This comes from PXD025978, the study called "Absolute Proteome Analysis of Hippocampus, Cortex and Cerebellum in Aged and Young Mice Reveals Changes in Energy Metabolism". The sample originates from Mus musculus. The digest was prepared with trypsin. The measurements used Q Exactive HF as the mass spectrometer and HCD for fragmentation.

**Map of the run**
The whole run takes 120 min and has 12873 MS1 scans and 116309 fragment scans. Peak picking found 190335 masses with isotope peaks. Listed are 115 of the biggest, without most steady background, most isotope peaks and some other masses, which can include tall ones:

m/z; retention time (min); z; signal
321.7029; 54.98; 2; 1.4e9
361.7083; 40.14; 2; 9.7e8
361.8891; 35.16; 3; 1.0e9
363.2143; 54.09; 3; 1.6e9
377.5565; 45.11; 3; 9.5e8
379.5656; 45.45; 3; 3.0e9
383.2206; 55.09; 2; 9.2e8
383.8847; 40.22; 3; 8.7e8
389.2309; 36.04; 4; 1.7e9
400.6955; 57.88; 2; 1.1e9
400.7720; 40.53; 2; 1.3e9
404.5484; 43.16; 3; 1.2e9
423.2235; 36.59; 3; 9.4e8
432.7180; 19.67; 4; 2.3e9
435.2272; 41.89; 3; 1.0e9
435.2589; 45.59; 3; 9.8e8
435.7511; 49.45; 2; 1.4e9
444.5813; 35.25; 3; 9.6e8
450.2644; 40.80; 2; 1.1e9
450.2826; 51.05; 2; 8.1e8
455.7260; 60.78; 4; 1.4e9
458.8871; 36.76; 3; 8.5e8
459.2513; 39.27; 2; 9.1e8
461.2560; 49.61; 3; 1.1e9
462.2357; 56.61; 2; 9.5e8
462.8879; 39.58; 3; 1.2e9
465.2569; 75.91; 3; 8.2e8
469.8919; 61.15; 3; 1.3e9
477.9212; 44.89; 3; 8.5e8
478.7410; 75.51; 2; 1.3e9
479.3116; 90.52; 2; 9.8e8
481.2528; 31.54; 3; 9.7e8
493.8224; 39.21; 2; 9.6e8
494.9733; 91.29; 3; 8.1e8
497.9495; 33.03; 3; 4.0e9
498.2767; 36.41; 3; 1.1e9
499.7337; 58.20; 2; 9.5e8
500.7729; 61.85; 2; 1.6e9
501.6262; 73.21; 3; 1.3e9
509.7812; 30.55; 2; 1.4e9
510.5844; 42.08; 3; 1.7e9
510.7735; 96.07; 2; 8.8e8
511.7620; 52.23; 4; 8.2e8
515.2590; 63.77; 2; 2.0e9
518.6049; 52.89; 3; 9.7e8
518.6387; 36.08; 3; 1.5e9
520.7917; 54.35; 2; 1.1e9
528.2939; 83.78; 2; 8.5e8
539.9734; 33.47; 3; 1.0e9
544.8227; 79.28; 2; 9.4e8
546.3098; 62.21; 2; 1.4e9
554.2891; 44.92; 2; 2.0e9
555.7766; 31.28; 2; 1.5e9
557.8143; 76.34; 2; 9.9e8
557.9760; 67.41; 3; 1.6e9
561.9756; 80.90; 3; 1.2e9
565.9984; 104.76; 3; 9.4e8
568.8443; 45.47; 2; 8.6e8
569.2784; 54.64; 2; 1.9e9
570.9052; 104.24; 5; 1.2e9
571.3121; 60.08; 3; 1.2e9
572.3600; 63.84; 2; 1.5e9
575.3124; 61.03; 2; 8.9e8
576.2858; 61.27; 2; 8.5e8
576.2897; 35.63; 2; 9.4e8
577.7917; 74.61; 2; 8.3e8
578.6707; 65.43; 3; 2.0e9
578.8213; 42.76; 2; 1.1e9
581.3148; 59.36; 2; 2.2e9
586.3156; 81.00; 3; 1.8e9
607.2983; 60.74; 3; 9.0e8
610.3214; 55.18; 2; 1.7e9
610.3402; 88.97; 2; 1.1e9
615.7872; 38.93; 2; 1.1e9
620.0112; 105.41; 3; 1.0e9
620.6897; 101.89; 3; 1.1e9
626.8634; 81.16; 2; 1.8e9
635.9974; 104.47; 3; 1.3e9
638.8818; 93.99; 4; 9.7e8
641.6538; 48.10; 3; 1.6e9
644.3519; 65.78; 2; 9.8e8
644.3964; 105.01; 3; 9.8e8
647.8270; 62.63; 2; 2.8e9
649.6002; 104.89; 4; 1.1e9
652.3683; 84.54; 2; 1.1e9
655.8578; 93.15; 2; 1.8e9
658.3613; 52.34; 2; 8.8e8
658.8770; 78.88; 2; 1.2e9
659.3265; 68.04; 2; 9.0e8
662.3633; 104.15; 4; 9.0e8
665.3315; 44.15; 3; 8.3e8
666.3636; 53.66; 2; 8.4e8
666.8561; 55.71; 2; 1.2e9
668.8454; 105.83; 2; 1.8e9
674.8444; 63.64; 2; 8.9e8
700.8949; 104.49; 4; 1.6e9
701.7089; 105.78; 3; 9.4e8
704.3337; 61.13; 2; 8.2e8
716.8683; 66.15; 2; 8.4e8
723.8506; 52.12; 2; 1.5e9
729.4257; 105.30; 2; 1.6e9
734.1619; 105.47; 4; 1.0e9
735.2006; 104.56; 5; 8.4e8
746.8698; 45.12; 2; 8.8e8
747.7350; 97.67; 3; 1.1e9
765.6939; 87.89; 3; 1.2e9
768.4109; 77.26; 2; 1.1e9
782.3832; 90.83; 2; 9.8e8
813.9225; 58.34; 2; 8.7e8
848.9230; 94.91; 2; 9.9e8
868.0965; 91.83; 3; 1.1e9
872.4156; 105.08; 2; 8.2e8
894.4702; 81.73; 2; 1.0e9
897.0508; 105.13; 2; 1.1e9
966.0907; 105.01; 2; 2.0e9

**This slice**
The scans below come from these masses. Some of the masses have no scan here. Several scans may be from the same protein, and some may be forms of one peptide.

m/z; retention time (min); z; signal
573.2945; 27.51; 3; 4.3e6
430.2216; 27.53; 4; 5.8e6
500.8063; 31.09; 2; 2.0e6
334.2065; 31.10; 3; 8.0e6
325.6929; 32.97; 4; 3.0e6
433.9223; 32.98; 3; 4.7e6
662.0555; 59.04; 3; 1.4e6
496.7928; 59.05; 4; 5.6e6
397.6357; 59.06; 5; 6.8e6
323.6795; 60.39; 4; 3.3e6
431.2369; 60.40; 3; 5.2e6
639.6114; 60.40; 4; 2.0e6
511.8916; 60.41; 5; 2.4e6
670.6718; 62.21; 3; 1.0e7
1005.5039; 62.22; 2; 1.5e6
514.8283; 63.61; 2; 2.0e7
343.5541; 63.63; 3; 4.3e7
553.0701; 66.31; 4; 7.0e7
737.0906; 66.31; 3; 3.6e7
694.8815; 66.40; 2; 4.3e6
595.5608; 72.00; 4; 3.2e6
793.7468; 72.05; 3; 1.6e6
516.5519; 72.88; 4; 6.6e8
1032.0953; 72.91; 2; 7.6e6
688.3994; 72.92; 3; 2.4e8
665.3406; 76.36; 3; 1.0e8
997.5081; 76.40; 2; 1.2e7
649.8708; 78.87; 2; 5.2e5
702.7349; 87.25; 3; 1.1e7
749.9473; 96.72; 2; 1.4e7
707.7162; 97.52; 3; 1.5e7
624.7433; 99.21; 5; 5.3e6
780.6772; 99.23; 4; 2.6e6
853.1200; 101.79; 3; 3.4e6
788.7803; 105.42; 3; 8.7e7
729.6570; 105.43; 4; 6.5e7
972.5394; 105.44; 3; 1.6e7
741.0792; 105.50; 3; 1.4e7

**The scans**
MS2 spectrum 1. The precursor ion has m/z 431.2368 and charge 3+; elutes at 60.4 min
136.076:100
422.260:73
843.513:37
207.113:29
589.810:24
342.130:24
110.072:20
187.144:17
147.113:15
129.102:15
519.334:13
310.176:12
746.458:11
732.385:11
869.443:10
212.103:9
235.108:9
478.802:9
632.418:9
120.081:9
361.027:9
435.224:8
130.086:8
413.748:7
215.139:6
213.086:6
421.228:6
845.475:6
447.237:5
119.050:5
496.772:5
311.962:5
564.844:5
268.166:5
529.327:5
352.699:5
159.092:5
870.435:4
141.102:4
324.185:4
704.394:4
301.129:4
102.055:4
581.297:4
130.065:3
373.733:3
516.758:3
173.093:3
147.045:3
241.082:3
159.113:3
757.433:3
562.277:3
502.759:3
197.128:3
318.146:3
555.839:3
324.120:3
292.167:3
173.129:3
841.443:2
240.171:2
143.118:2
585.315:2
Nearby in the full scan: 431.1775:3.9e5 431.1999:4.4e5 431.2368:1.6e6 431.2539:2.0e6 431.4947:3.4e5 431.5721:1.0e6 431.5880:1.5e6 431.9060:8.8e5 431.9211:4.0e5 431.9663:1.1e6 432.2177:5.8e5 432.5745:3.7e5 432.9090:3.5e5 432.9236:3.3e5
Possible peptides:
1) LWREFLHYK - very strong, 99%
Peak identities: 136.08 = Imm-Y | 589.81 = y8 2+ | 110.07 = Imm-H | 147.11 = y1 | 129.10 = y1-H2O | 310.18 = y2 | 732.39 = b5 | 120.08 = Imm-F | 130.09 = y1-NH3 | 845.48 = b6 | 447.24 = y3 | 496.77 = y7 2+ | 159.09 = Imm-W | 704.39 = a5 | 102.06 = Imm-E | 581.30 = y8-NH3 2+ | 292.17 = y2-H2O | 585.32 = b4

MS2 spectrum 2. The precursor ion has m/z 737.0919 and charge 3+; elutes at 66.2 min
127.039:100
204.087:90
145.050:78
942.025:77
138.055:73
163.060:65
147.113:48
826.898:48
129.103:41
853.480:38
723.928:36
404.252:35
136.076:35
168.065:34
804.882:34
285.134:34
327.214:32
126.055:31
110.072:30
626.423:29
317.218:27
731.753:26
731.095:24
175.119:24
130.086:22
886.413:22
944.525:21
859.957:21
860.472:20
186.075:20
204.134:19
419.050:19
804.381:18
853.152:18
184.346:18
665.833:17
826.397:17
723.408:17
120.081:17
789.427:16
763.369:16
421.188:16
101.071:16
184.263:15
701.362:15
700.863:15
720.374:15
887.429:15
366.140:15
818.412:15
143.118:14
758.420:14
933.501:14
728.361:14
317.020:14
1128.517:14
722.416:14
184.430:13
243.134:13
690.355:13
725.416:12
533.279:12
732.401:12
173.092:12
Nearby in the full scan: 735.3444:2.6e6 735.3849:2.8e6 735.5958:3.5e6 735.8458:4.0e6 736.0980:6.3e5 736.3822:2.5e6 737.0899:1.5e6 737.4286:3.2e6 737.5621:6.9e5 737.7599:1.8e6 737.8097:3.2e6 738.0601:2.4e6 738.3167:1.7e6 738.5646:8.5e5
Possible peptides:
1) GIRPAINVGLSVSRVGSAAQTR - weak, 60%
Peak identities: 942.03 = y19 2+ | 327.21 = b3 | 731.10 = precursor-H2O 3+ | 175.12 = y1 | 789.43 = y8 | 101.07 = Imm-Q | 143.12 = a2 | 933.50 = y19-NH3 2+ | 690.36 = y7

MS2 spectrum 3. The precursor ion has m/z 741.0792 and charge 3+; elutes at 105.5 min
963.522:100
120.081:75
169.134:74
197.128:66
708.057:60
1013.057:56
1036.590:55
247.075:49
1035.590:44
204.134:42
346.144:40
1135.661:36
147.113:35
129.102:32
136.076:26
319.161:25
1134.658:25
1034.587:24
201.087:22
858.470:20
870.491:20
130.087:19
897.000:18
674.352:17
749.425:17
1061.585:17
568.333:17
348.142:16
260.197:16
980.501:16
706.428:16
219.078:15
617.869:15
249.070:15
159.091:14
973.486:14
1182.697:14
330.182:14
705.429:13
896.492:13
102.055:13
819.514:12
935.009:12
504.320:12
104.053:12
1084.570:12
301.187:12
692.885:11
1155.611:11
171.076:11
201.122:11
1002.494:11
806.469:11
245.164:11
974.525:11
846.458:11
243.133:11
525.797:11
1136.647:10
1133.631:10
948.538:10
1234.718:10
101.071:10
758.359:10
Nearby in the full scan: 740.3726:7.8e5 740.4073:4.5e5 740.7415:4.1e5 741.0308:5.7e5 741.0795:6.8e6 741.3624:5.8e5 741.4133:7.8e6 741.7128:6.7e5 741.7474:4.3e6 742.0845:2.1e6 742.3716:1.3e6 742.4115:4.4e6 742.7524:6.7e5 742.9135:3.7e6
Possible peptides:
1) VPVGEELLGRVVDALGNAIDGK - very strong, 99%
Peak identities: 963.52 = y19 2+ | 169.13 = a2 | 197.13 = b2 | 708.06 = y21 3+ | 1013.06 = y20 2+ | 204.13 = y2 | 147.11 = y1 | 129.10 = y1-H2O | 319.16 = y3 | 858.47 = y9 | 870.49 = y17 2+ | 130.09 = y1-NH3 | 674.35 = y7 | 749.43 = y15 2+ | 1061.59 = y21 2+ | 973.49 = y10 | 102.06 = Imm-E | 935.01 = y18 2+ | 692.89 = y14 2+ | 525.80 = b10 2+

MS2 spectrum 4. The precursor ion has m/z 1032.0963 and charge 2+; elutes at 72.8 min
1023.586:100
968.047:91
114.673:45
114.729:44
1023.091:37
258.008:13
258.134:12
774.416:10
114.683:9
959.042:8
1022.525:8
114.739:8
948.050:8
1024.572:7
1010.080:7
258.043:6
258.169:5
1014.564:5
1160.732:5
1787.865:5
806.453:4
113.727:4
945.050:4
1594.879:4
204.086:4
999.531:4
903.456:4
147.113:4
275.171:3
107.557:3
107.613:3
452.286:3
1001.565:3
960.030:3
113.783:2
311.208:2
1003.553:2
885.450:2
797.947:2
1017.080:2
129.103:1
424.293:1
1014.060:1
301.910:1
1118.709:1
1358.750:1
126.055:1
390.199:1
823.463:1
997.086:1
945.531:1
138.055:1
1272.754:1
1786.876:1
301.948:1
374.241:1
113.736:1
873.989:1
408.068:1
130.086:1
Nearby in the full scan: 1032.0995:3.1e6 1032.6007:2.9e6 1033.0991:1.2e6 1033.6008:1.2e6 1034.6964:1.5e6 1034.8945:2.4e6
Possible peptides:
1) APGIIPRISVREPMQTGIK - strong, 90%
Peak identities: 1023.59 = precursor-NH3 2+ | 1023.09 = precursor-H2O 2+ | 774.42 = y7 | 959.04 = b18 2+ | 948.05 = y17 2+ | 1160.73 = b11 | 806.45 = y14 2+ | 1594.88 = y14-NH3 | 903.46 = y8 | 147.11 = y1 | 452.29 = b5 | 885.45 = y8-H2O | 797.95 = y14-NH3 2+ | 129.10 = y1-H2O | 424.29 = a5 | 1358.75 = y12 | 823.46 = b15 2+ | 1272.75 = b12-NH3 | 873.99 = b16 2+ | 130.09 = y1-NH3

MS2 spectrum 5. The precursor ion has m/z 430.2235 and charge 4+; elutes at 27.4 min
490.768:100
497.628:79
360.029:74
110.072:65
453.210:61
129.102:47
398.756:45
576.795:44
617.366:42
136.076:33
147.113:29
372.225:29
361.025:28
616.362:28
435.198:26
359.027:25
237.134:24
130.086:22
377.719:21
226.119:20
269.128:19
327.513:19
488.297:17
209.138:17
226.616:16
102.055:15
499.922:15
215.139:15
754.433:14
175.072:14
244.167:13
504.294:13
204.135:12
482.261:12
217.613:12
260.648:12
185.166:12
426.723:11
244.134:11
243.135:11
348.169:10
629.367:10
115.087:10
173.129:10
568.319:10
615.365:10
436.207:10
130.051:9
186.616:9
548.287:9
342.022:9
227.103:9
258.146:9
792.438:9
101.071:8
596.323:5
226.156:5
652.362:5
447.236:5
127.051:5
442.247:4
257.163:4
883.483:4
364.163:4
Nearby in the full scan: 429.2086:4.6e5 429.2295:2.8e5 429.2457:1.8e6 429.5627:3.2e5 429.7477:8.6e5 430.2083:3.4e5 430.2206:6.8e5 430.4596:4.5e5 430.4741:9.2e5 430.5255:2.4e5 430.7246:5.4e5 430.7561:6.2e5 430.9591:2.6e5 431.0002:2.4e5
Possible peptides:
1) HVESIGDPEHISRNK - very strong, 99%
Peak identities: 490.77 = y8 2+ | 110.07 = Imm-H | 453.21 = b4 | 129.10 = y1-H2O | 576.80 = y10 2+ | 617.37 = y5 | 147.11 = y1 | 435.20 = b4-H2O | 237.13 = b2 | 130.09 = y1-NH3 | 377.72 = y6 2+ | 327.51 = y8 3+ | 209.14 = a2 | 102.06 = Imm-E | 754.43 = y6 | 504.29 = y4 | 482.26 = y8-NH3 2+ | 244.13 = y2-NH3 | 348.17 = b3-H2O | 548.29 = y9 2+ | 227.10 = internal-PE | 258.15 = internal-SIG | 442.25 = y7 2+ | 883.48 = y7 | 364.16 = internal-PEH

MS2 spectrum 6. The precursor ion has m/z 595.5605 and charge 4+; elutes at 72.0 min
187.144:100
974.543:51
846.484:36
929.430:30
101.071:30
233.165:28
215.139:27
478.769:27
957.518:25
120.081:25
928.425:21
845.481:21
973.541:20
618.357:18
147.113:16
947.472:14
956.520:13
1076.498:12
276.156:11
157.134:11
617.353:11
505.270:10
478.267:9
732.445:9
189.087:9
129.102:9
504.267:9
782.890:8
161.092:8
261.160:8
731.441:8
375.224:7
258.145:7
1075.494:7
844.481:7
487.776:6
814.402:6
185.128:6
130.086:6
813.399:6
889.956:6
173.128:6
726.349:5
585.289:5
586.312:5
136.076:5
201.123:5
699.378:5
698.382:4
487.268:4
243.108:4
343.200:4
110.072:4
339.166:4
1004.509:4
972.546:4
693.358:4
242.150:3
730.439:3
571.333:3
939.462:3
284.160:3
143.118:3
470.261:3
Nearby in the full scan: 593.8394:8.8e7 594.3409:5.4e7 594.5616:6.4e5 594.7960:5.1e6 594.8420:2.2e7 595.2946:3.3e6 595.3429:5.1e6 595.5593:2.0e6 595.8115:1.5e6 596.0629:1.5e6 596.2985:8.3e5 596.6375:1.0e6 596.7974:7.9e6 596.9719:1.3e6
Possible peptides:
1) TSIAIDTIINQKRFNDGTDEK - strong, 90%
Peak identities: 101.07 = Imm-Q | 120.08 = Imm-F | 147.11 = y1 | 947.47 = y16 2+ | 276.16 = y2 | 189.09 = b2 | 129.10 = y1-H2O | 782.89 = y13 2+ | 161.09 = a2 | 258.15 = y2-H2O | 130.09 = y1-NH3 | 889.96 = y15 2+ | 726.35 = y12 2+ | 693.36 = y18 3+ | 284.16 = b3-H2O

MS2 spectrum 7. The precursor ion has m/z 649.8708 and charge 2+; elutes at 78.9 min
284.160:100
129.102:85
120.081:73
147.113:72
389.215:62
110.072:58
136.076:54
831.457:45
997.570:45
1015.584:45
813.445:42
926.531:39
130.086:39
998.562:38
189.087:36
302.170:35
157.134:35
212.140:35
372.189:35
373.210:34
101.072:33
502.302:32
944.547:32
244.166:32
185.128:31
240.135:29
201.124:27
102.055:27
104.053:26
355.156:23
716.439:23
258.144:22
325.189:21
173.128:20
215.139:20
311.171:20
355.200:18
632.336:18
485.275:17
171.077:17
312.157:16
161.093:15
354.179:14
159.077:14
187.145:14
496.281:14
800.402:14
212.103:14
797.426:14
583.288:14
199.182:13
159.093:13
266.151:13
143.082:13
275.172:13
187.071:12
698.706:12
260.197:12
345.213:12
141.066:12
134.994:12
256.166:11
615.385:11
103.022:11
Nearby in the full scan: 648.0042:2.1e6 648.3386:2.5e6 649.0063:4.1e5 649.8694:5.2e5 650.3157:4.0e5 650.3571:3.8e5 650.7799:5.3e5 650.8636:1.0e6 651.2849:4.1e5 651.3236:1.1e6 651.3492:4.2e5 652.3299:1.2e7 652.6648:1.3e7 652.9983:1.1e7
Possible peptides:
1) TSIAID[Dehydrated]TIINQK - strong, 85%
Peak identities: 284.16 = b3-H2O | 129.10 = y1-H2O | 147.11 = y1 | 389.22 = y3 | 997.57 = y9 | 813.45 = y7 | 926.53 = y8 | 130.09 = y1-NH3 | 189.09 = b2 | 302.17 = b3 | 372.19 = y3-NH3 | 373.21 = b4 | 101.07 = Imm-Q | 502.30 = y4 | 716.44 = y6 | 258.14 = y2-NH3 | 355.20 = b4-H2O | 485.28 = y4-NH3 | 171.08 = b2-H2O | 312.16 = internal-ID[Dehydrated]T | 161.09 = a2 | 275.17 = y2 | 345.21 = a4 | 615.39 = y5

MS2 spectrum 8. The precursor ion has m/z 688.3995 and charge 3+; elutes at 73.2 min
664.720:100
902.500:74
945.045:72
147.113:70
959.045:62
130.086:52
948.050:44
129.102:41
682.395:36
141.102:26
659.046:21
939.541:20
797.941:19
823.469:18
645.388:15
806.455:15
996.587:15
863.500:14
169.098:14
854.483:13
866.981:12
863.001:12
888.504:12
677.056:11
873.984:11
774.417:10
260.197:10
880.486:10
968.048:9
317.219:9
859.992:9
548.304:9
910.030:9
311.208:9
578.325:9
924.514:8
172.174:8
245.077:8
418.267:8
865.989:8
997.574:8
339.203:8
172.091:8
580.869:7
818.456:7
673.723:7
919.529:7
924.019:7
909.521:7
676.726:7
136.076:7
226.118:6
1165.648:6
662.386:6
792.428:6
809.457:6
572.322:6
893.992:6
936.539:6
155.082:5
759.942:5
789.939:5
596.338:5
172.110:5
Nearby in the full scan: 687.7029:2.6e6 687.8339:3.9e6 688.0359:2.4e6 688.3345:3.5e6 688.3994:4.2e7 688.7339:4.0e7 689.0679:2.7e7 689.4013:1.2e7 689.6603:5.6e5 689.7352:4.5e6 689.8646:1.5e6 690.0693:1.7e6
The same neutral mass as scan 4, at another charge and at about the same time. Shared peaks include that scan's b15 2+, b16 2+, b18 2+, y1, y7, y14 2+ and y17 2+.
Possible peptides:
1) APGIIPRISVREPMQTGIK - very strong, 99%
Peak identities: 664.72 = y18 3+ | 902.50 = b17 2+ | 147.11 = y1 | 959.05 = b18 2+ | 130.09 = y1-NH3 | 948.05 = y17 2+ | 129.10 = y1-H2O | 682.40 = precursor-H2O 3+ | 141.10 = a2 | 939.54 = y17-NH3 2+ | 797.94 = y14-NH3 2+ | 823.47 = b15 2+ | 645.39 = b12 2+ | 806.46 = y14 2+ | 996.59 = y18 2+ | 863.50 = y15 2+ isotope | 169.10 = b2 | 854.48 = y15-NH3 2+ | 863.00 = y15 2+ | 873.98 = b16 2+ | 774.42 = y7 | 260.20 = y2 | 317.22 = y3 | 311.21 = a4 | 418.27 = y4 | 339.20 = b4 | 580.87 = b11 2+ | 919.53 = y16 2+ | 226.12 = b3 | 893.99 = b17-NH3 2+ | 155.08 = internal-PG

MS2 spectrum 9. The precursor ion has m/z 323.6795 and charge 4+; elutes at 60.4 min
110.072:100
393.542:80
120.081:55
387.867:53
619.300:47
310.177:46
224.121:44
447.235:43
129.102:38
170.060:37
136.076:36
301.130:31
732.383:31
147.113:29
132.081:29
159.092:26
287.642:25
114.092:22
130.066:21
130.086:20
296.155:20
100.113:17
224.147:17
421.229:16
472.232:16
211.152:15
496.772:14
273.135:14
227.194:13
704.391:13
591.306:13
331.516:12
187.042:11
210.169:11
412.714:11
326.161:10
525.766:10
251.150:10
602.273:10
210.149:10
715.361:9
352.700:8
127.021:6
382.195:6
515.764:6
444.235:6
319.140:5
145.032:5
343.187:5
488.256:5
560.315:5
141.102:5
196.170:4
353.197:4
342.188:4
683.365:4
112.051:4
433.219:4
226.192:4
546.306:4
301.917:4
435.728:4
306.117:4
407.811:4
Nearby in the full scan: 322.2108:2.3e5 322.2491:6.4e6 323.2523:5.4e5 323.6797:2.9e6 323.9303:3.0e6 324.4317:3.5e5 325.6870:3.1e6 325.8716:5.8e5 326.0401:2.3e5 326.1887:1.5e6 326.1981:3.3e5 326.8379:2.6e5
Same neutral mass as scan 1, at another charge and at about the same time. The peaks in common include scan 1's b5, y1, y2, y3 and y7 2+.
Possible peptides:
1) LWREFLHYK - very strong, 99%
Peak identities: 110.07 = Imm-H | 393.54 = y8 3+ | 120.08 = Imm-F | 619.30 = internal-WREF | 310.18 = y2 | 224.12 = y3 2+ | 447.24 = y3 | 129.10 = y1-H2O | 136.08 = Imm-Y | 301.13 = internal-HY | 732.38 = b5 | 147.11 = y1 | 159.09 = Imm-W | 130.09 = y1-NH3 | 472.23 = internal-WRE | 496.77 = y7 2+ | 273.14 = internal-HY-CO | 704.39 = a5 | 331.52 = y7 3+ | 251.15 = internal-LH | 715.36 = b5-NH3 | 343.19 = internal-WR | 488.26 = y7-NH3 2+ | 560.32 = y4 | 433.22 = internal-REF | 546.31 = internal-REFL

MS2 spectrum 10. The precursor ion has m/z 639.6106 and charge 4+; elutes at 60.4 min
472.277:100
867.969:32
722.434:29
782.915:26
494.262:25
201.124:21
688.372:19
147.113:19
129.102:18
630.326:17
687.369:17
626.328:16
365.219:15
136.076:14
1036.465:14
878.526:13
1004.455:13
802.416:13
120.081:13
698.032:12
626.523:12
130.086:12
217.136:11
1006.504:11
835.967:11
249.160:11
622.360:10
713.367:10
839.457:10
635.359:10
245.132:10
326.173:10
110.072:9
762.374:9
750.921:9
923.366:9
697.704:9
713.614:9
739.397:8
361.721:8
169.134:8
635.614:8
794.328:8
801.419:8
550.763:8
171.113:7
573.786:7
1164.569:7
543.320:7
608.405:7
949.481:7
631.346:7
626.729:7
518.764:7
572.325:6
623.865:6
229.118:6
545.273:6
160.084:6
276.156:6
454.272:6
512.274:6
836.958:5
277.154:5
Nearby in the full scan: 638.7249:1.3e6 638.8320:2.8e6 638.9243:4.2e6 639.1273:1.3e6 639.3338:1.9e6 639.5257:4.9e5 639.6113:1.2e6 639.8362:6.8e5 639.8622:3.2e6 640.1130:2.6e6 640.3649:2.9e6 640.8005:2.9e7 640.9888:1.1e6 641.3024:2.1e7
Possible peptides:
1) GIRPAINVGLSVSRVGSAAQTRAM[Oxidation]K - strong, 90%
Peak identities: 867.97 = y17 2+ | 722.43 = b7 | 782.92 = y15 2+ | 147.11 = y1 | 129.10 = y1-H2O | 878.53 = b9 | 130.09 = y1-NH3 | 835.97 = y17-CH4SO 2+ | 839.46 = y16 2+ | 635.36 = precursor-NH3 4+ | 750.92 = y15-CH4SO 2+ | 739.40 = y14 2+ | 361.72 = b7 2+ | 635.61 = precursor-NH3 4+ isotope | 171.11 = b2 | 518.76 = y10 2+ | 623.87 = b13-H2O 2+

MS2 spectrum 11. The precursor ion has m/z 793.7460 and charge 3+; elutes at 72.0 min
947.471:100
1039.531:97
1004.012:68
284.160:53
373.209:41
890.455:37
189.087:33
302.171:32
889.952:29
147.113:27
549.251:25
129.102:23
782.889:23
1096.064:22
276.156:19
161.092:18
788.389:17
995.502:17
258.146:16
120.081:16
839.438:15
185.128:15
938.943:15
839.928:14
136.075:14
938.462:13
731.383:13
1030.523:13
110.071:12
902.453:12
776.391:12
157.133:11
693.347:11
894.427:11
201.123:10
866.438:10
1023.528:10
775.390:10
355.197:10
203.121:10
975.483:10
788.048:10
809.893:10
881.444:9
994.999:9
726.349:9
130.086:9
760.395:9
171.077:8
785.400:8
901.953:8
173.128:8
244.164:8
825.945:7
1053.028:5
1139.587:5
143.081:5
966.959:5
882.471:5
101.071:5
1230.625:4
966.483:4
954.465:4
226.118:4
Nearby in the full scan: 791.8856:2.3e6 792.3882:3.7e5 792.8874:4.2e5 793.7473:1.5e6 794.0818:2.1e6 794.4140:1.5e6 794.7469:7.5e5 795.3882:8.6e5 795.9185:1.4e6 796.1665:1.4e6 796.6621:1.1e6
Same neutral mass as scan 6, at another charge and at about the same time. Recurring here: that scan's b2, y1, y2, y12 2+, y13 2+, y15 2+ and y16 2+.
Possible peptides:
1) TSIAIDTIINQKRFNDGTDEK - very strong, 99%
Peak identities: 947.47 = y16 2+ | 1039.53 = y18 2+ | 1004.01 = y17 2+ | 284.16 = b3-H2O | 373.21 = b4 | 890.46 = y15 2+ isotope | 189.09 = b2 | 302.17 = b3 | 889.95 = y15 2+ | 147.11 = y1 | 549.25 = y5 | 129.10 = y1-H2O | 782.89 = y13 2+ | 1096.06 = y19 2+ | 276.16 = y2 | 161.09 = a2 | 995.50 = y17-NH3 2+ | 258.15 = y2-H2O | 120.08 = Imm-F | 839.44 = y14 2+ | 185.13 = internal-IA | 938.46 = y16-H2O 2+ | 1030.52 = y18-H2O 2+ | 157.13 = internal-IA-CO | 201.12 = internal-SI | 355.20 = b4-H2O | 881.44 = y15-NH3 2+ | 995.00 = y17-H2O 2+ | 726.35 = y12 2+ | 130.09 = y1-NH3 | 171.08 = b2-H2O | 173.13 = internal-SI-CO | 1139.59 = y20 2+ | 101.07 = Imm-Q

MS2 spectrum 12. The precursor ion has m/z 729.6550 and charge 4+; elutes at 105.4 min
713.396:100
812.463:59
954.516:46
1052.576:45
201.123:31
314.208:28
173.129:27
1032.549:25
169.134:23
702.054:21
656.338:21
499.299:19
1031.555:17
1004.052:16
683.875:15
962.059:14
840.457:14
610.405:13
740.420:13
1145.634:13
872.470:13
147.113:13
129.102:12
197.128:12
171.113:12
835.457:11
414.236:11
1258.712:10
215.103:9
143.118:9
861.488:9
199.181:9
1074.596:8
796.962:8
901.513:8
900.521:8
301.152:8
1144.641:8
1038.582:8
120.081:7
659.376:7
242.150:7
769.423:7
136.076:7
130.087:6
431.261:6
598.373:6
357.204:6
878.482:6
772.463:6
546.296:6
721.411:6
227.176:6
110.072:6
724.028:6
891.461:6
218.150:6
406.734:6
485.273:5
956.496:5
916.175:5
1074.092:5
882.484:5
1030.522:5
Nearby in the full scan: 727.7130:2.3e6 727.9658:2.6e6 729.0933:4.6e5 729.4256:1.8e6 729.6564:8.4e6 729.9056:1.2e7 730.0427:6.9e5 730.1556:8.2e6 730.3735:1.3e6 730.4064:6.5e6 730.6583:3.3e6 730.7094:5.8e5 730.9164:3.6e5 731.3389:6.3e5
Possible peptides:
1) RTGAIVDVPVGEELLGRVVDALGNAID[Dehydrated]GK - strong, 85%
Peak identities: 713.40 = b7 | 812.46 = b8 | 954.52 = y19 2+ | 1052.58 = y21 2+ | 169.13 = internal-VP-CO | 702.05 = y21 3+ | 656.34 = y7 | 499.30 = b5 | 1004.05 = y20 2+ | 683.88 = y14 2+ | 840.46 = y9 | 740.42 = y15 2+ | 147.11 = y1 | 129.10 = y1-H2O | 197.13 = internal-VP | 171.11 = internal-LG | 414.24 = y4 | 215.10 = internal-VD | 143.12 = internal-LG-CO | 861.49 = y17 2+ | 199.18 = internal-LL-CO | 1074.60 = b21 2+ isotope | 796.96 = y16 2+ | 301.15 = y3 | 1038.58 = b20 2+ | 242.15 = internal-GAI | 769.42 = y8 | 130.09 = y1-NH3 | 598.37 = b6 | 357.20 = b7 2+ | 227.18 = internal-LL | 406.73 = b8 2+ | 485.27 = y5 | 1074.09 = b21 2+

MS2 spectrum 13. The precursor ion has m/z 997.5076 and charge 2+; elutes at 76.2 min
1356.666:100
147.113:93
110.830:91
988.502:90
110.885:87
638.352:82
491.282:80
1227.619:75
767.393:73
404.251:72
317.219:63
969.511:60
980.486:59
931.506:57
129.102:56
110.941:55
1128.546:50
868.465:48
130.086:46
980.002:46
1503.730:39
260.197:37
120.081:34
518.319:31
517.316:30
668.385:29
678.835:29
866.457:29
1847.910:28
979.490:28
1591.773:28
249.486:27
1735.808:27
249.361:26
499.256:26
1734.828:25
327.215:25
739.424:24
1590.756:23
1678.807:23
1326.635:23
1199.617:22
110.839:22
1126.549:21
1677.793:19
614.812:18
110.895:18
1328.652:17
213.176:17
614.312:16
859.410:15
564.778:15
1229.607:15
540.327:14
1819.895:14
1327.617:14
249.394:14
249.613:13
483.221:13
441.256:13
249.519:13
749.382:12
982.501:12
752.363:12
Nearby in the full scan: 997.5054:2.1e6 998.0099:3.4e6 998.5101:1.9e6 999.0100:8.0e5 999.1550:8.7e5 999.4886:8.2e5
Possible peptides:
1) GLRNVQAEEMVEFSSGLK - very strong, 99%
Peak identities: 1356.67 = b12 | 147.11 = y1 | 988.50 = precursor-H2O 2+ | 638.35 = y6 | 491.28 = y5 | 1227.62 = b11 | 767.39 = y7 | 404.25 = y4 | 317.22 = y3 | 980.49 = b9-NH3 | 129.10 = y1-H2O | 1128.55 = b10 | 868.47 = b8 | 130.09 = y1-NH3 | 1503.73 = b13 | 260.20 = y2 | 120.08 = Imm-F | 668.39 = b6 | 678.84 = b12 2+ | 866.46 = y8 | 1847.91 = b17 | 979.49 = b9-H2O | 499.26 = b9 2+ | 1734.83 = b16 | 327.22 = b3 | 739.42 = b7 | 1590.76 = b14 | 1678.81 = b15 isotope | 1326.64 = y12 | 1199.62 = a11 | 1126.55 = y10 | 1677.79 = b15 | 614.81 = b11 2+ isotope | 614.31 = b11 2+ | 564.78 = b10 2+ | 540.33 = b5 | 1819.90 = a17 | 441.26 = b4 | 749.38 = y7-H2O | 752.36 = b13 2+

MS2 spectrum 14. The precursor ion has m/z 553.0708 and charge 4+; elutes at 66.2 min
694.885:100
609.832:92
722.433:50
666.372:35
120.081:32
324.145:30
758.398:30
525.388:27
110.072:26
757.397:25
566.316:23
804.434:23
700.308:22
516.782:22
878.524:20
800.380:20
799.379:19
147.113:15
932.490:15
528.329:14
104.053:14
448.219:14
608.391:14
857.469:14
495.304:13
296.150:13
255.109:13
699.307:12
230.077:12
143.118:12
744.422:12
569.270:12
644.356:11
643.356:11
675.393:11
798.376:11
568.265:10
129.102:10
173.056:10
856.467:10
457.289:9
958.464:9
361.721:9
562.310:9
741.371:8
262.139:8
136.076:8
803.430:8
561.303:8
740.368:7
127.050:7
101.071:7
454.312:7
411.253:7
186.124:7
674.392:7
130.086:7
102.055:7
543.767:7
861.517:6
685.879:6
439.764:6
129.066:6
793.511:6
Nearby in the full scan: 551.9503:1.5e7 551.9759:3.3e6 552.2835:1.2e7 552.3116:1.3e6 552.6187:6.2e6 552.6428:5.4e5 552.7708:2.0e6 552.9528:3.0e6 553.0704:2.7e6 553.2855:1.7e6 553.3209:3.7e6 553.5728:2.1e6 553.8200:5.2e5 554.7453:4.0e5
Against scan 10, this peptide measures about 346.16 Da lighter. The peaks in common include scan 10's b7, b7 2+ and b9. Moved by the same mass, divided by the ion's charge: that scan's y14 2+ to 566.32 (y11 2+ here), y15 2+ to 609.83 (y12 2+ here), y16 2+ to 666.37 (y13 2+ here), y17 2+ to 694.89 (y14 2+ here).
Possible peptides:
1) GIRPAINVGLSVSRVGSAAQTR - strong, 90%
Peak identities: 694.89 = y14 2+ | 609.83 = y12 2+ | 722.43 = b7 | 666.37 = y13 2+ | 566.32 = y11 2+ | 516.78 = y10 2+ | 878.52 = b9 | 608.39 = b6 | 495.30 = b5 | 143.12 = a2 | 744.42 = y15 2+ | 361.72 = b7 2+ | 101.07 = Imm-Q | 411.25 = b8 2+ | 685.88 = y14-H2O 2+ | 439.76 = b9 2+
Probable co-eluting peptide: GDGAELIWDK/2 at m/z 552.27, with 147.11 = y1 | 173.06 = b2 | 230.08 = b3 | 262.14 = y2 | 448.22 = y3 | 561.30 = y4 | 674.39 = y5 | 803.43 = y6

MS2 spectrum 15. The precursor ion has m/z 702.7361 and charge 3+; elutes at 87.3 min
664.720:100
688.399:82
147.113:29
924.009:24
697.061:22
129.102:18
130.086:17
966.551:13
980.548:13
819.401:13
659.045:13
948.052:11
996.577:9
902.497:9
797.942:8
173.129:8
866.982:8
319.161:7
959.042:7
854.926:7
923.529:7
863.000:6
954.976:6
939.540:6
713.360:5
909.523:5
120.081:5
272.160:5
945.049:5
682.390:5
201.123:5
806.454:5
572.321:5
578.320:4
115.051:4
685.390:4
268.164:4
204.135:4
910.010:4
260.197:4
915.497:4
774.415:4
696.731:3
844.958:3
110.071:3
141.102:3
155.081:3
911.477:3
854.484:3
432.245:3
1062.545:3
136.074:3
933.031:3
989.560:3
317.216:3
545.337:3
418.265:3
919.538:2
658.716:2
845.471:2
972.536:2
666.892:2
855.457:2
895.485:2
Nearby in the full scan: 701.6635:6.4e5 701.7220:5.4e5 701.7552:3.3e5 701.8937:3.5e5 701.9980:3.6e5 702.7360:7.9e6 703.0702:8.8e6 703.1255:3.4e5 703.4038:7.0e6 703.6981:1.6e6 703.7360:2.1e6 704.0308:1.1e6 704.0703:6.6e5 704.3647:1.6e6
Relative to scan 4, this peptide measures about 43.01 Da heavier. The peaks in common include that scan's y1, y7, y14 2+ and y17 2+. Moved by the same mass, divided by the ion's charge: that scan's b15 2+ to 844.96, b16 2+ to 895.49, b18 2+ to 980.55.
Possible peptides:
1) [Carbamyl]-APGIIPRISVREPMQTGIK - strong, 85%
Peak identities: 664.72 = y18 3+ | 147.11 = y1 | 924.01 = b17 2+ | 697.06 = precursor-NH3 3+ | 129.10 = y1-H2O | 130.09 = y1-NH3 | 980.55 = b18 2+ | 948.05 = y17 2+ | 996.58 = y18 2+ | 797.94 = y14-NH3 2+ | 863.00 = y15 2+ | 939.54 = y17-NH3 2+ | 272.16 = internal-TGI | 201.12 = y4-NH3 2+ | 806.45 = y14 2+ | 115.05 = b1 | 268.16 = internal-PGI | 260.20 = y2 | 915.50 = b17-NH3 2+ | 774.42 = y7 | 696.73 = precursor-H2O 3+ | 844.96 = b15 2+ | 854.48 = y15-NH3 2+ | 317.22 = y3 | 418.27 = y4 | 919.54 = y16 2+ | 666.89 = b12 2+ | 895.49 = b16 2+

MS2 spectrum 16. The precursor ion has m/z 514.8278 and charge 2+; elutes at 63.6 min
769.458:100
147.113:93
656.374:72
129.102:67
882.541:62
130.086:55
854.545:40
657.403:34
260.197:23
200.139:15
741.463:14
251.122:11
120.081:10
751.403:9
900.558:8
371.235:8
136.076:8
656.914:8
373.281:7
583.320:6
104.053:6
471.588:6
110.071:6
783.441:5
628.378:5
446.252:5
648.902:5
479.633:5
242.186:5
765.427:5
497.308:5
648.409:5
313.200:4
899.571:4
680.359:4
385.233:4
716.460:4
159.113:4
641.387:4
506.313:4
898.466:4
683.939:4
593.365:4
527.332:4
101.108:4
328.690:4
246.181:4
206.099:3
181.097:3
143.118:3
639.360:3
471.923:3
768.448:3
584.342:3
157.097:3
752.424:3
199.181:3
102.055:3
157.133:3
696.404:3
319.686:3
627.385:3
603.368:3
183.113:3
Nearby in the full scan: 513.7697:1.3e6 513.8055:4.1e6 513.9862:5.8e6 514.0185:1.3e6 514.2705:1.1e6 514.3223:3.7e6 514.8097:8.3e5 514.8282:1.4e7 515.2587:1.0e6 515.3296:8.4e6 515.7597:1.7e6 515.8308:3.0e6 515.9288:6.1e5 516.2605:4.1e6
Possible peptides:
1) GVRLTELLK - very strong, 99%
Peak identities: 769.46 = b7 | 147.11 = y1 | 656.37 = b6 | 129.10 = a2 | 882.54 = b8 | 130.09 = y1-NH3 | 854.55 = y7-H2O | 260.20 = y2 | 741.46 = a7 | 373.28 = y3 | 628.38 = a6 | 242.19 = y2-H2O | 313.20 = b3 | 385.23 = b7 2+ | 716.46 = y6 | 506.31 = precursor-NH3 2+ | 527.33 = b5 | 101.11 = Imm-K | 328.69 = b6 2+ | 157.10 = b2 | 752.42 = b7-NH3 | 102.06 = Imm-E | 319.69 = b6-H2O 2+ | 603.37 = y5

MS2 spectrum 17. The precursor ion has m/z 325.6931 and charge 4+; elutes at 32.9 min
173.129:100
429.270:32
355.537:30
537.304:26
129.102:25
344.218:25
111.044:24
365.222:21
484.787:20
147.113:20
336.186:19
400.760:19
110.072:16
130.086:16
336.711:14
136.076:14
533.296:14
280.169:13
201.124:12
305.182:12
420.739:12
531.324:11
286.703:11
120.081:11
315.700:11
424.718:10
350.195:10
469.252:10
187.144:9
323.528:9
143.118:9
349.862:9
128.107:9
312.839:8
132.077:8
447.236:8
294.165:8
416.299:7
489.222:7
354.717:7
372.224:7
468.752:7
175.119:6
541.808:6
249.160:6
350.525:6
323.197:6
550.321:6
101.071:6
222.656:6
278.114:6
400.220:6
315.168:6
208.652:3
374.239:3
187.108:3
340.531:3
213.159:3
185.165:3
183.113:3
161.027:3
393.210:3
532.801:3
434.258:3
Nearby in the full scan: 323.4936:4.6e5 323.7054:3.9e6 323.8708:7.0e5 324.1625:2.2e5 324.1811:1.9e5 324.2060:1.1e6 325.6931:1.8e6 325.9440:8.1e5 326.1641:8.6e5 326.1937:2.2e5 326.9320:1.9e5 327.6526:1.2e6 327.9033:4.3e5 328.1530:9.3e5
Possible peptides:
1) SINQGLDRLRK - very strong, 99%
Peak identities: 173.13 = a2 | 429.27 = y7 2+ | 129.10 = y1-H2O | 344.22 = y5 2+ | 484.79 = y8-NH3 2+ | 147.11 = y1 | 400.76 = y6 2+ | 130.09 = y1-NH3 | 201.12 = b2 | 286.70 = y4 2+ | 416.30 = y3 | 541.81 = y9-NH3 2+ | 550.32 = y9 2+ | 101.07 = Imm-Q | 315.17 = b3 | 208.65 = y3 2+ | 183.11 = b2-H2O

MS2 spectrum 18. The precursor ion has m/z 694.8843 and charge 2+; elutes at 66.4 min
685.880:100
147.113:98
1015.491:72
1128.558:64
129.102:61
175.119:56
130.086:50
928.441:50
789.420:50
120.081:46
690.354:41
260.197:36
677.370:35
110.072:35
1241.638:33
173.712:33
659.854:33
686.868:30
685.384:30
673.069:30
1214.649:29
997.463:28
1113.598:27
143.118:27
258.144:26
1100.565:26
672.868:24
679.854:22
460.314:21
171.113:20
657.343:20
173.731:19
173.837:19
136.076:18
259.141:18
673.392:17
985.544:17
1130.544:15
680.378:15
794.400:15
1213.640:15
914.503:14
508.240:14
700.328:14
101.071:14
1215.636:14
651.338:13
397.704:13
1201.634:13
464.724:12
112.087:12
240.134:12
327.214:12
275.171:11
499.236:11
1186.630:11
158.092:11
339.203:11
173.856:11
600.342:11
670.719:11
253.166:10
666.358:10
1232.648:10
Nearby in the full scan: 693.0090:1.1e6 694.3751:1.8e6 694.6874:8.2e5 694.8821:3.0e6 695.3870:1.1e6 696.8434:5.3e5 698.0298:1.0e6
Possible peptides:
1) GLSVSRVGSAAQTR - very strong, 99%
Peak identities: 685.88 = precursor-H2O 2+ | 175.12 = y1 | 789.42 = y8 | 690.35 = y7 | 1214.65 = b13 | 1113.60 = b12 | 143.12 = a2 | 258.14 = b3 | 171.11 = b2 | 259.14 = y2-NH3 | 985.54 = b11 | 914.50 = b10 | 101.07 = Imm-Q | 1201.63 = y12-NH3 | 112.09 = Imm-R-NH3 | 240.13 = b3-H2O | 158.09 = y1-NH3 | 339.20 = b4-H2O | 600.34 = b6

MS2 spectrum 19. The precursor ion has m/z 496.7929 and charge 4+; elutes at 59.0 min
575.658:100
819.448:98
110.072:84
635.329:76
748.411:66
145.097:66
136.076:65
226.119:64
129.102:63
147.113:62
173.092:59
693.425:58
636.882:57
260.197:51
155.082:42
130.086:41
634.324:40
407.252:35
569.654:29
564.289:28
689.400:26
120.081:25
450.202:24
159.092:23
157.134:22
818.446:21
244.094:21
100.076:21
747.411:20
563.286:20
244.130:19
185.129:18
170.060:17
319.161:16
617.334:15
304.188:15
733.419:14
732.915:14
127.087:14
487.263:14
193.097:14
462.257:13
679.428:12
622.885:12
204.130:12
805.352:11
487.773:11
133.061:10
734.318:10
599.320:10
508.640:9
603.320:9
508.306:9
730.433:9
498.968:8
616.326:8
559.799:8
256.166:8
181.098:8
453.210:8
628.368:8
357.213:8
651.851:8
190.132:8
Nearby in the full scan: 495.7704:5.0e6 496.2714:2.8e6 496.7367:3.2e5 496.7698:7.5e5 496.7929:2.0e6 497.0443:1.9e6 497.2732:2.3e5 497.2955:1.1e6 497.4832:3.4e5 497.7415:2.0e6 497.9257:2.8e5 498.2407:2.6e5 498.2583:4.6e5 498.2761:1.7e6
Possible peptides:
1) RLHLSPVRLAELHSDLK - very strong, 99%
Peak identities: 575.66 = b15 3+ | 110.07 = Imm-H | 129.10 = y1-H2O | 147.11 = y1 | 693.43 = b12 2+ | 636.88 = b11 2+ | 260.20 = y2 | 130.09 = y1-NH3 | 407.25 = b3 | 689.40 = y12 2+ | 304.19 = b5 2+ | 733.42 = y13 2+ isotope | 732.92 = y13 2+ | 127.09 = b2-NH3 2+ | 462.26 = y4 | 204.13 = b3 2+ | 599.32 = y5 | 508.64 = b13 3+ isotope | 508.31 = b13 3+ | 453.21 = internal-LHSD | 628.37 = b11-NH3 2+ | 357.21 = y3-H2O
Probable co-eluting peptide: ATALAIMGDK/2 at m/z 495.77, with 173.09 = b2 | 244.13 = b3 | 319.16 = y3 | 450.20 = y4 | 563.29 = y5 | 634.32 = y6 | 747.41 = y7 | 818.45 = y8

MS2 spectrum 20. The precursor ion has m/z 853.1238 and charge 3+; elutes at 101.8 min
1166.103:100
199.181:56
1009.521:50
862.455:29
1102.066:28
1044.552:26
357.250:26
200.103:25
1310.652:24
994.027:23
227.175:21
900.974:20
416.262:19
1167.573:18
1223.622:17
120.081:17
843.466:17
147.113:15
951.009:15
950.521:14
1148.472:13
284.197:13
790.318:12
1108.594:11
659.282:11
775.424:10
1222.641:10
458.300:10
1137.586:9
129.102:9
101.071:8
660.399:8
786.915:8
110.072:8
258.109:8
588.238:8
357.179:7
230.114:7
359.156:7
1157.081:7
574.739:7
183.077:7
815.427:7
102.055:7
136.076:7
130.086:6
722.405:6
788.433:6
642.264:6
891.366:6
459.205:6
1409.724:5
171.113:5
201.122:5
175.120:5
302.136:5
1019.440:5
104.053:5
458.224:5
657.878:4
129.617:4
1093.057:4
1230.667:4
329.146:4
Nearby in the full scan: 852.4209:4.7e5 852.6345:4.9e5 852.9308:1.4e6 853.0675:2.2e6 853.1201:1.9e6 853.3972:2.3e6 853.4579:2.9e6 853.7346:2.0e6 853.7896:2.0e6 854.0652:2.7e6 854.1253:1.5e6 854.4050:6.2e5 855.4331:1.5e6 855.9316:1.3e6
Possible peptides:
1) ILGADTSVDLEETGRVLSIGDGIAR - very strong, 99%
Peak identities: 1166.10 = y23 2+ | 199.18 = a2 | 1102.07 = y21 2+ | 1044.55 = y20 2+ | 994.03 = y19 2+ | 227.18 = b2 | 900.97 = y17 2+ | 416.26 = y4 | 843.47 = y16 2+ | 950.52 = y18 2+ | 284.20 = b3 | 1222.64 = y24 2+ | 1137.59 = y22 2+ | 786.92 = y15 2+ | 357.18 = internal-LGAD | 1157.08 = y23-H2O 2+ | 815.43 = y24 3+ | 102.06 = Imm-E | 722.41 = y14 2+ | 788.43 = y8 | 171.11 = internal-LG | 201.12 = internal-LS | 175.12 = y1 | 302.14 = internal-SVD | 657.88 = y13 2+ | 1093.06 = y21-H2O 2+
Probable co-eluting peptide: AQMQEAMTQEVSDVFSDTTTPIK/3 at m/z 853.07, with 147.11 = y1 | 200.10 = b2 | 357.25 = y3 | 458.30 = y4 | 459.21 = b4 | 659.28 = b6 | 660.40 = y6 | 775.42 = y7 | 862.46 = y8 | 891.37 = b8 | 1009.52 = y9 | 1108.59 = y10 | 1148.47 = b10 | 1223.62 = y11 | 1310.65 = y12 | 1409.72 = y13

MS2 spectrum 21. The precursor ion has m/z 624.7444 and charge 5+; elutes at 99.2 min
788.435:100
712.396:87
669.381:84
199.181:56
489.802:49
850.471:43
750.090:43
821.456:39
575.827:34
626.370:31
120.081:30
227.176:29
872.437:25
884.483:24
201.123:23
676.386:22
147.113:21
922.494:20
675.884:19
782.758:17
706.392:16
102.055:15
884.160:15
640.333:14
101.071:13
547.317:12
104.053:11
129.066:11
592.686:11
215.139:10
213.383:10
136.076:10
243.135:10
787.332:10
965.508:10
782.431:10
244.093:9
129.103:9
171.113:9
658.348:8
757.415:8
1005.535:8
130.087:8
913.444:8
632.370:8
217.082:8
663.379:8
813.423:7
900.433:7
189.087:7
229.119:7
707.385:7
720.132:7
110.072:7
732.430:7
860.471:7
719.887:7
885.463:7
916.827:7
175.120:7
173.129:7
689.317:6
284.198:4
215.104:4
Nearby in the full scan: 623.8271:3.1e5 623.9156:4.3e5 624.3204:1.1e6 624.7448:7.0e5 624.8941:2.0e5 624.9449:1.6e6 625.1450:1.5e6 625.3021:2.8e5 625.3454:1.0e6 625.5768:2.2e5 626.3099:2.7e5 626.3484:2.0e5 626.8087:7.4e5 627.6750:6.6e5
Compared with scan 20, this peptide measures about 562.34 Da heavier. The peaks in common include scan 20's b2, b3 and y1.
Possible peptides:
1) ILGADTSVDLEETGRVLSIGDGIARVHGLR - very strong, 99%
Peak identities: 788.44 = y22 3+ | 712.40 = y20 3+ | 669.38 = y19 3+ | 199.18 = a2 | 489.80 = y9 2+ | 850.47 = y24 3+ | 750.09 = y21 3+ | 821.46 = y23 3+ | 575.83 = y11 2+ | 626.37 = y18 3+ | 227.18 = b2 | 872.44 = b9 | 201.12 = internal-LS | 676.39 = y13 2+ isotope | 922.49 = y26 3+ | 675.88 = y13 2+ | 102.06 = Imm-E | 884.16 = y25 3+ | 640.33 = b7-H2O | 101.07 = internal-GA-CO | 547.32 = y10 2+ | 129.07 = internal-GA | 592.69 = y17 3+ | 215.14 = internal-LE-CO | 243.14 = internal-LE | 244.09 = internal-GAD | 171.11 = internal-LG | 658.35 = b7 | 757.42 = b8 | 1005.54 = b20-NH3 2+ | 632.37 = y12 2+ | 217.08 = internal-DT | 189.09 = internal-TS | 229.12 = internal-DL | 110.07 = Imm-H | 732.43 = y14 2+ | 885.46 = b17 2+ | 175.12 = y1 | 173.13 = internal-LS-CO | 284.20 = b3 | 215.10 = internal-VD

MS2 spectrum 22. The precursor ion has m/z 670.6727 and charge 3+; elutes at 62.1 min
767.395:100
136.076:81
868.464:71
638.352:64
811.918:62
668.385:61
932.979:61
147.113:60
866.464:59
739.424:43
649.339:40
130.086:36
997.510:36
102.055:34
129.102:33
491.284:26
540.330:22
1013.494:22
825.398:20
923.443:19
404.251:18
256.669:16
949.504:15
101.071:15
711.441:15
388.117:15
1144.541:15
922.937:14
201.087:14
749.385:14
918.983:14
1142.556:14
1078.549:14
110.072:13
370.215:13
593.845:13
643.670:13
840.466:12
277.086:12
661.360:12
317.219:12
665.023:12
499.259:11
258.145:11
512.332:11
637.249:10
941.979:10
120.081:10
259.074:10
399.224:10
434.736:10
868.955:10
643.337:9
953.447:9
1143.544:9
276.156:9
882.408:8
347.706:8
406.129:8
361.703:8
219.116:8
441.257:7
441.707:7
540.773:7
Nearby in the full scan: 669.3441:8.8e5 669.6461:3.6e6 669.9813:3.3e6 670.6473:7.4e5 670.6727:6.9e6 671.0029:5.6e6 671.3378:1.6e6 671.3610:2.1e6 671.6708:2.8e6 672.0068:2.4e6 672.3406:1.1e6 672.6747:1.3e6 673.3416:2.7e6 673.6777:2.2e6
Relative to scan 13, the neutral mass is about 16.00 Da heavier. The peaks in common include scan 13's b9 2+, y1, y3, y4, y5, y6, y7 and y8. Shifted by that mass: that scan's b10 to 1144.54.
Possible peptides:
1) GLRNVQAEEM[Oxidation]VEFSSGLK - very strong, 99%
Peak identities: 767.40 = y7 | 868.46 = b8 | 638.35 = y6 | 668.39 = b6 | 147.11 = y1 | 866.46 = y8 | 739.42 = b7 | 649.34 = precursor-CH4SO 3+ | 130.09 = y1-NH3 | 997.51 = b9 | 102.06 = Imm-E | 129.10 = y1-H2O | 491.28 = y5 | 540.33 = b5 | 1013.49 = y9 | 923.44 = b17-H2O 2+ | 404.25 = y4 | 949.50 = y9-CH4SO | 101.07 = Imm-Q | 388.12 = internal-EEM[Oxidation]-H2O | 1144.54 = b10 | 201.09 = internal-AE | 749.39 = y7-H2O | 1078.55 = y10-CH4SO | 370.22 = b7 2+ | 840.47 = a8 | 277.09 = internal-EM[Oxidation] | 317.22 = y3 | 499.26 = b9 2+ | 258.15 = internal-SGL | 512.33 = a5 | 120.08 = Imm-F | 259.07 = internal-EM[Oxidation]-H2O | 434.74 = b8 2+ | 406.13 = internal-EEM[Oxidation] | 361.70 = b7-NH3 2+ | 441.26 = b4

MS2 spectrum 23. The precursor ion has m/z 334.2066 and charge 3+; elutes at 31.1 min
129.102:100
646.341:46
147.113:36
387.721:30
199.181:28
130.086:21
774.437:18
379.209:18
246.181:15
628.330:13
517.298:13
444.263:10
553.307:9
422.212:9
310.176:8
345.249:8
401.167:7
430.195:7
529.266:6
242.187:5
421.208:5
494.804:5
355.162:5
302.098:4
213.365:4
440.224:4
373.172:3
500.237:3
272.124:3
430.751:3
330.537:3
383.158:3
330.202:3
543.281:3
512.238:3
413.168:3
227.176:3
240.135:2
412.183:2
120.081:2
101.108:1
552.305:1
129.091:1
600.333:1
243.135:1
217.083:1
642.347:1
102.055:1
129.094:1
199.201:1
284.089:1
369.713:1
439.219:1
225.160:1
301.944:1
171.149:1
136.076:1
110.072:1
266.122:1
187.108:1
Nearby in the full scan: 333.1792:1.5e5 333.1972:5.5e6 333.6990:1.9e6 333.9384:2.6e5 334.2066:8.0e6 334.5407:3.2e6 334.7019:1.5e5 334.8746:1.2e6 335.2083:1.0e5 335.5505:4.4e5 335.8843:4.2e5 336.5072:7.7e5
Possible peptides:
1) LIKEGDVVK - very strong, 99%
Peak identities: 129.10 = y1-H2O | 646.34 = y6 | 147.11 = y1 | 387.72 = y7 2+ | 199.18 = a2 | 130.09 = y1-NH3 | 774.44 = y7 | 379.21 = y7-NH3 2+ | 246.18 = y2 | 628.33 = y6-H2O | 517.30 = y5 | 444.26 = y8 2+ | 345.25 = y3 | 401.17 = internal-EGDV | 430.20 = internal-KEGD | 242.19 = internal-IK | 302.10 = internal-EGD | 272.12 = internal-GDV | 227.18 = b2 | 101.11 = Imm-K | 102.06 = Imm-E | 284.09 = internal-EGD-H2O

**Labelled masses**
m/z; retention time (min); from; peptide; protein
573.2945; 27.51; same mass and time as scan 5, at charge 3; HVESIGDPEHISRNK; Lrpap1
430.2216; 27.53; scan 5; HVESIGDPEHISRNK; Lrpap1
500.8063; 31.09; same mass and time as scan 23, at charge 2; LIKEGDVVK; Atp5f1a
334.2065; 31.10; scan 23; LIKEGDVVK; Atp5f1a
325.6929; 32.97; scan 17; SINQGLDRLRK; Lrpap1
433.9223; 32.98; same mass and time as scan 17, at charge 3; SINQGLDRLRK; Lrpap1
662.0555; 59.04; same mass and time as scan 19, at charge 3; RLHLSPVRLAELHSDLK; Lrpap1
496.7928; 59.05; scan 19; RLHLSPVRLAELHSDLK; Lrpap1
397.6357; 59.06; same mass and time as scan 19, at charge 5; RLHLSPVRLAELHSDLK; Lrpap1
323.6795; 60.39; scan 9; LWREFLHYK; Lrpap1
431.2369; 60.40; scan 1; LWREFLHYK; Lrpap1
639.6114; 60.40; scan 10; GIRPAINVGLSVSRVGSAAQTRAM[Oxidation]K; Atp5f1a
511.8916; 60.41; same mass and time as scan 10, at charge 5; GIRPAINVGLSVSRVGSAAQTRAM[Oxidation]K; Atp5f1a
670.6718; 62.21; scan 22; GLRNVQAEEM[Oxidation]VEFSSGLK; Atp5f1a
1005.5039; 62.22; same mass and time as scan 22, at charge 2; GLRNVQAEEM[Oxidation]VEFSSGLK; Atp5f1a
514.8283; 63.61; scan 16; GVRLTELLK; Atp5f1a
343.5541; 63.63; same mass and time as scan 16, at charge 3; GVRLTELLK; Atp5f1a
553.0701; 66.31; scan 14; GIRPAINVGLSVSRVGSAAQTR; Atp5f1a
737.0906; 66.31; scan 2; GIRPAINVGLSVSRVGSAAQTR (uncertain); Atp5f1a, if the peptide is right
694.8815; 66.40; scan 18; GLSVSRVGSAAQTR; Atp5f1a
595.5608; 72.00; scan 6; TSIAIDTIINQKRFNDGTDEK; Atp5f1a
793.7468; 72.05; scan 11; TSIAIDTIINQKRFNDGTDEK; Atp5f1a
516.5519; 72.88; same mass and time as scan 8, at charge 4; APGIIPRISVREPMQTGIK; Atp5f1a
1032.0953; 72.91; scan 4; APGIIPRISVREPMQTGIK; Atp5f1a
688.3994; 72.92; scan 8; APGIIPRISVREPMQTGIK; Atp5f1a
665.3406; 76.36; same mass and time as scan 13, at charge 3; GLRNVQAEEMVEFSSGLK; Atp5f1a
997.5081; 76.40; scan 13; GLRNVQAEEMVEFSSGLK; Atp5f1a
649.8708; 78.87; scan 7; TSIAID[Dehydrated]TIINQK; Atp5f1a
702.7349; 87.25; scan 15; [Carbamyl]-APGIIPRISVREPMQTGIK; Atp5f1a
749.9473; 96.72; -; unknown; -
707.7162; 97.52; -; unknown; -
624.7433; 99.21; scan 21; ILGADTSVDLEETGRVLSIGDGIARVHGLR; Atp5f1a
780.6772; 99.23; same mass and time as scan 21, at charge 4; ILGADTSVDLEETGRVLSIGDGIARVHGLR; Atp5f1a
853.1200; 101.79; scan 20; ILGADTSVDLEETGRVLSIGDGIAR; Atp5f1a
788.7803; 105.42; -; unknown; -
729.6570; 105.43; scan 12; RTGAIVDVPVGEELLGRVVDALGNAID[Dehydrated]GK; Atp5f1a
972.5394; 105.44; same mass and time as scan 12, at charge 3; RTGAIVDVPVGEELLGRVVDALGNAID[Dehydrated]GK; Atp5f1a
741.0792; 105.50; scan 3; VPVGEELLGRVVDALGNAIDGK; Atp5f1a

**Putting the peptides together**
- Scans 1, 5, 9, 17 and 19: 4 peptides of Alpha-2-macroglobulin receptor-associated protein (Lrpap1, P55302). These scans cover residues 71-87, 175-183, 233-243 and 310-324 of its 360 residues.
- Scans 3, 4, 6, 7, 8, 10, 11, 12, 13, 14, 15, 16, 18, 20, 21, 22 and 23: 13 peptides of ATP synthase F(1) complex subunit alpha, mitochondrial (Atp5f1a, Q03265). These scans cover residues 59-103, 124-161, 176-194, 219-239, 403-427 and 464-472 of its 553 residues. Scan 2 may belong here too.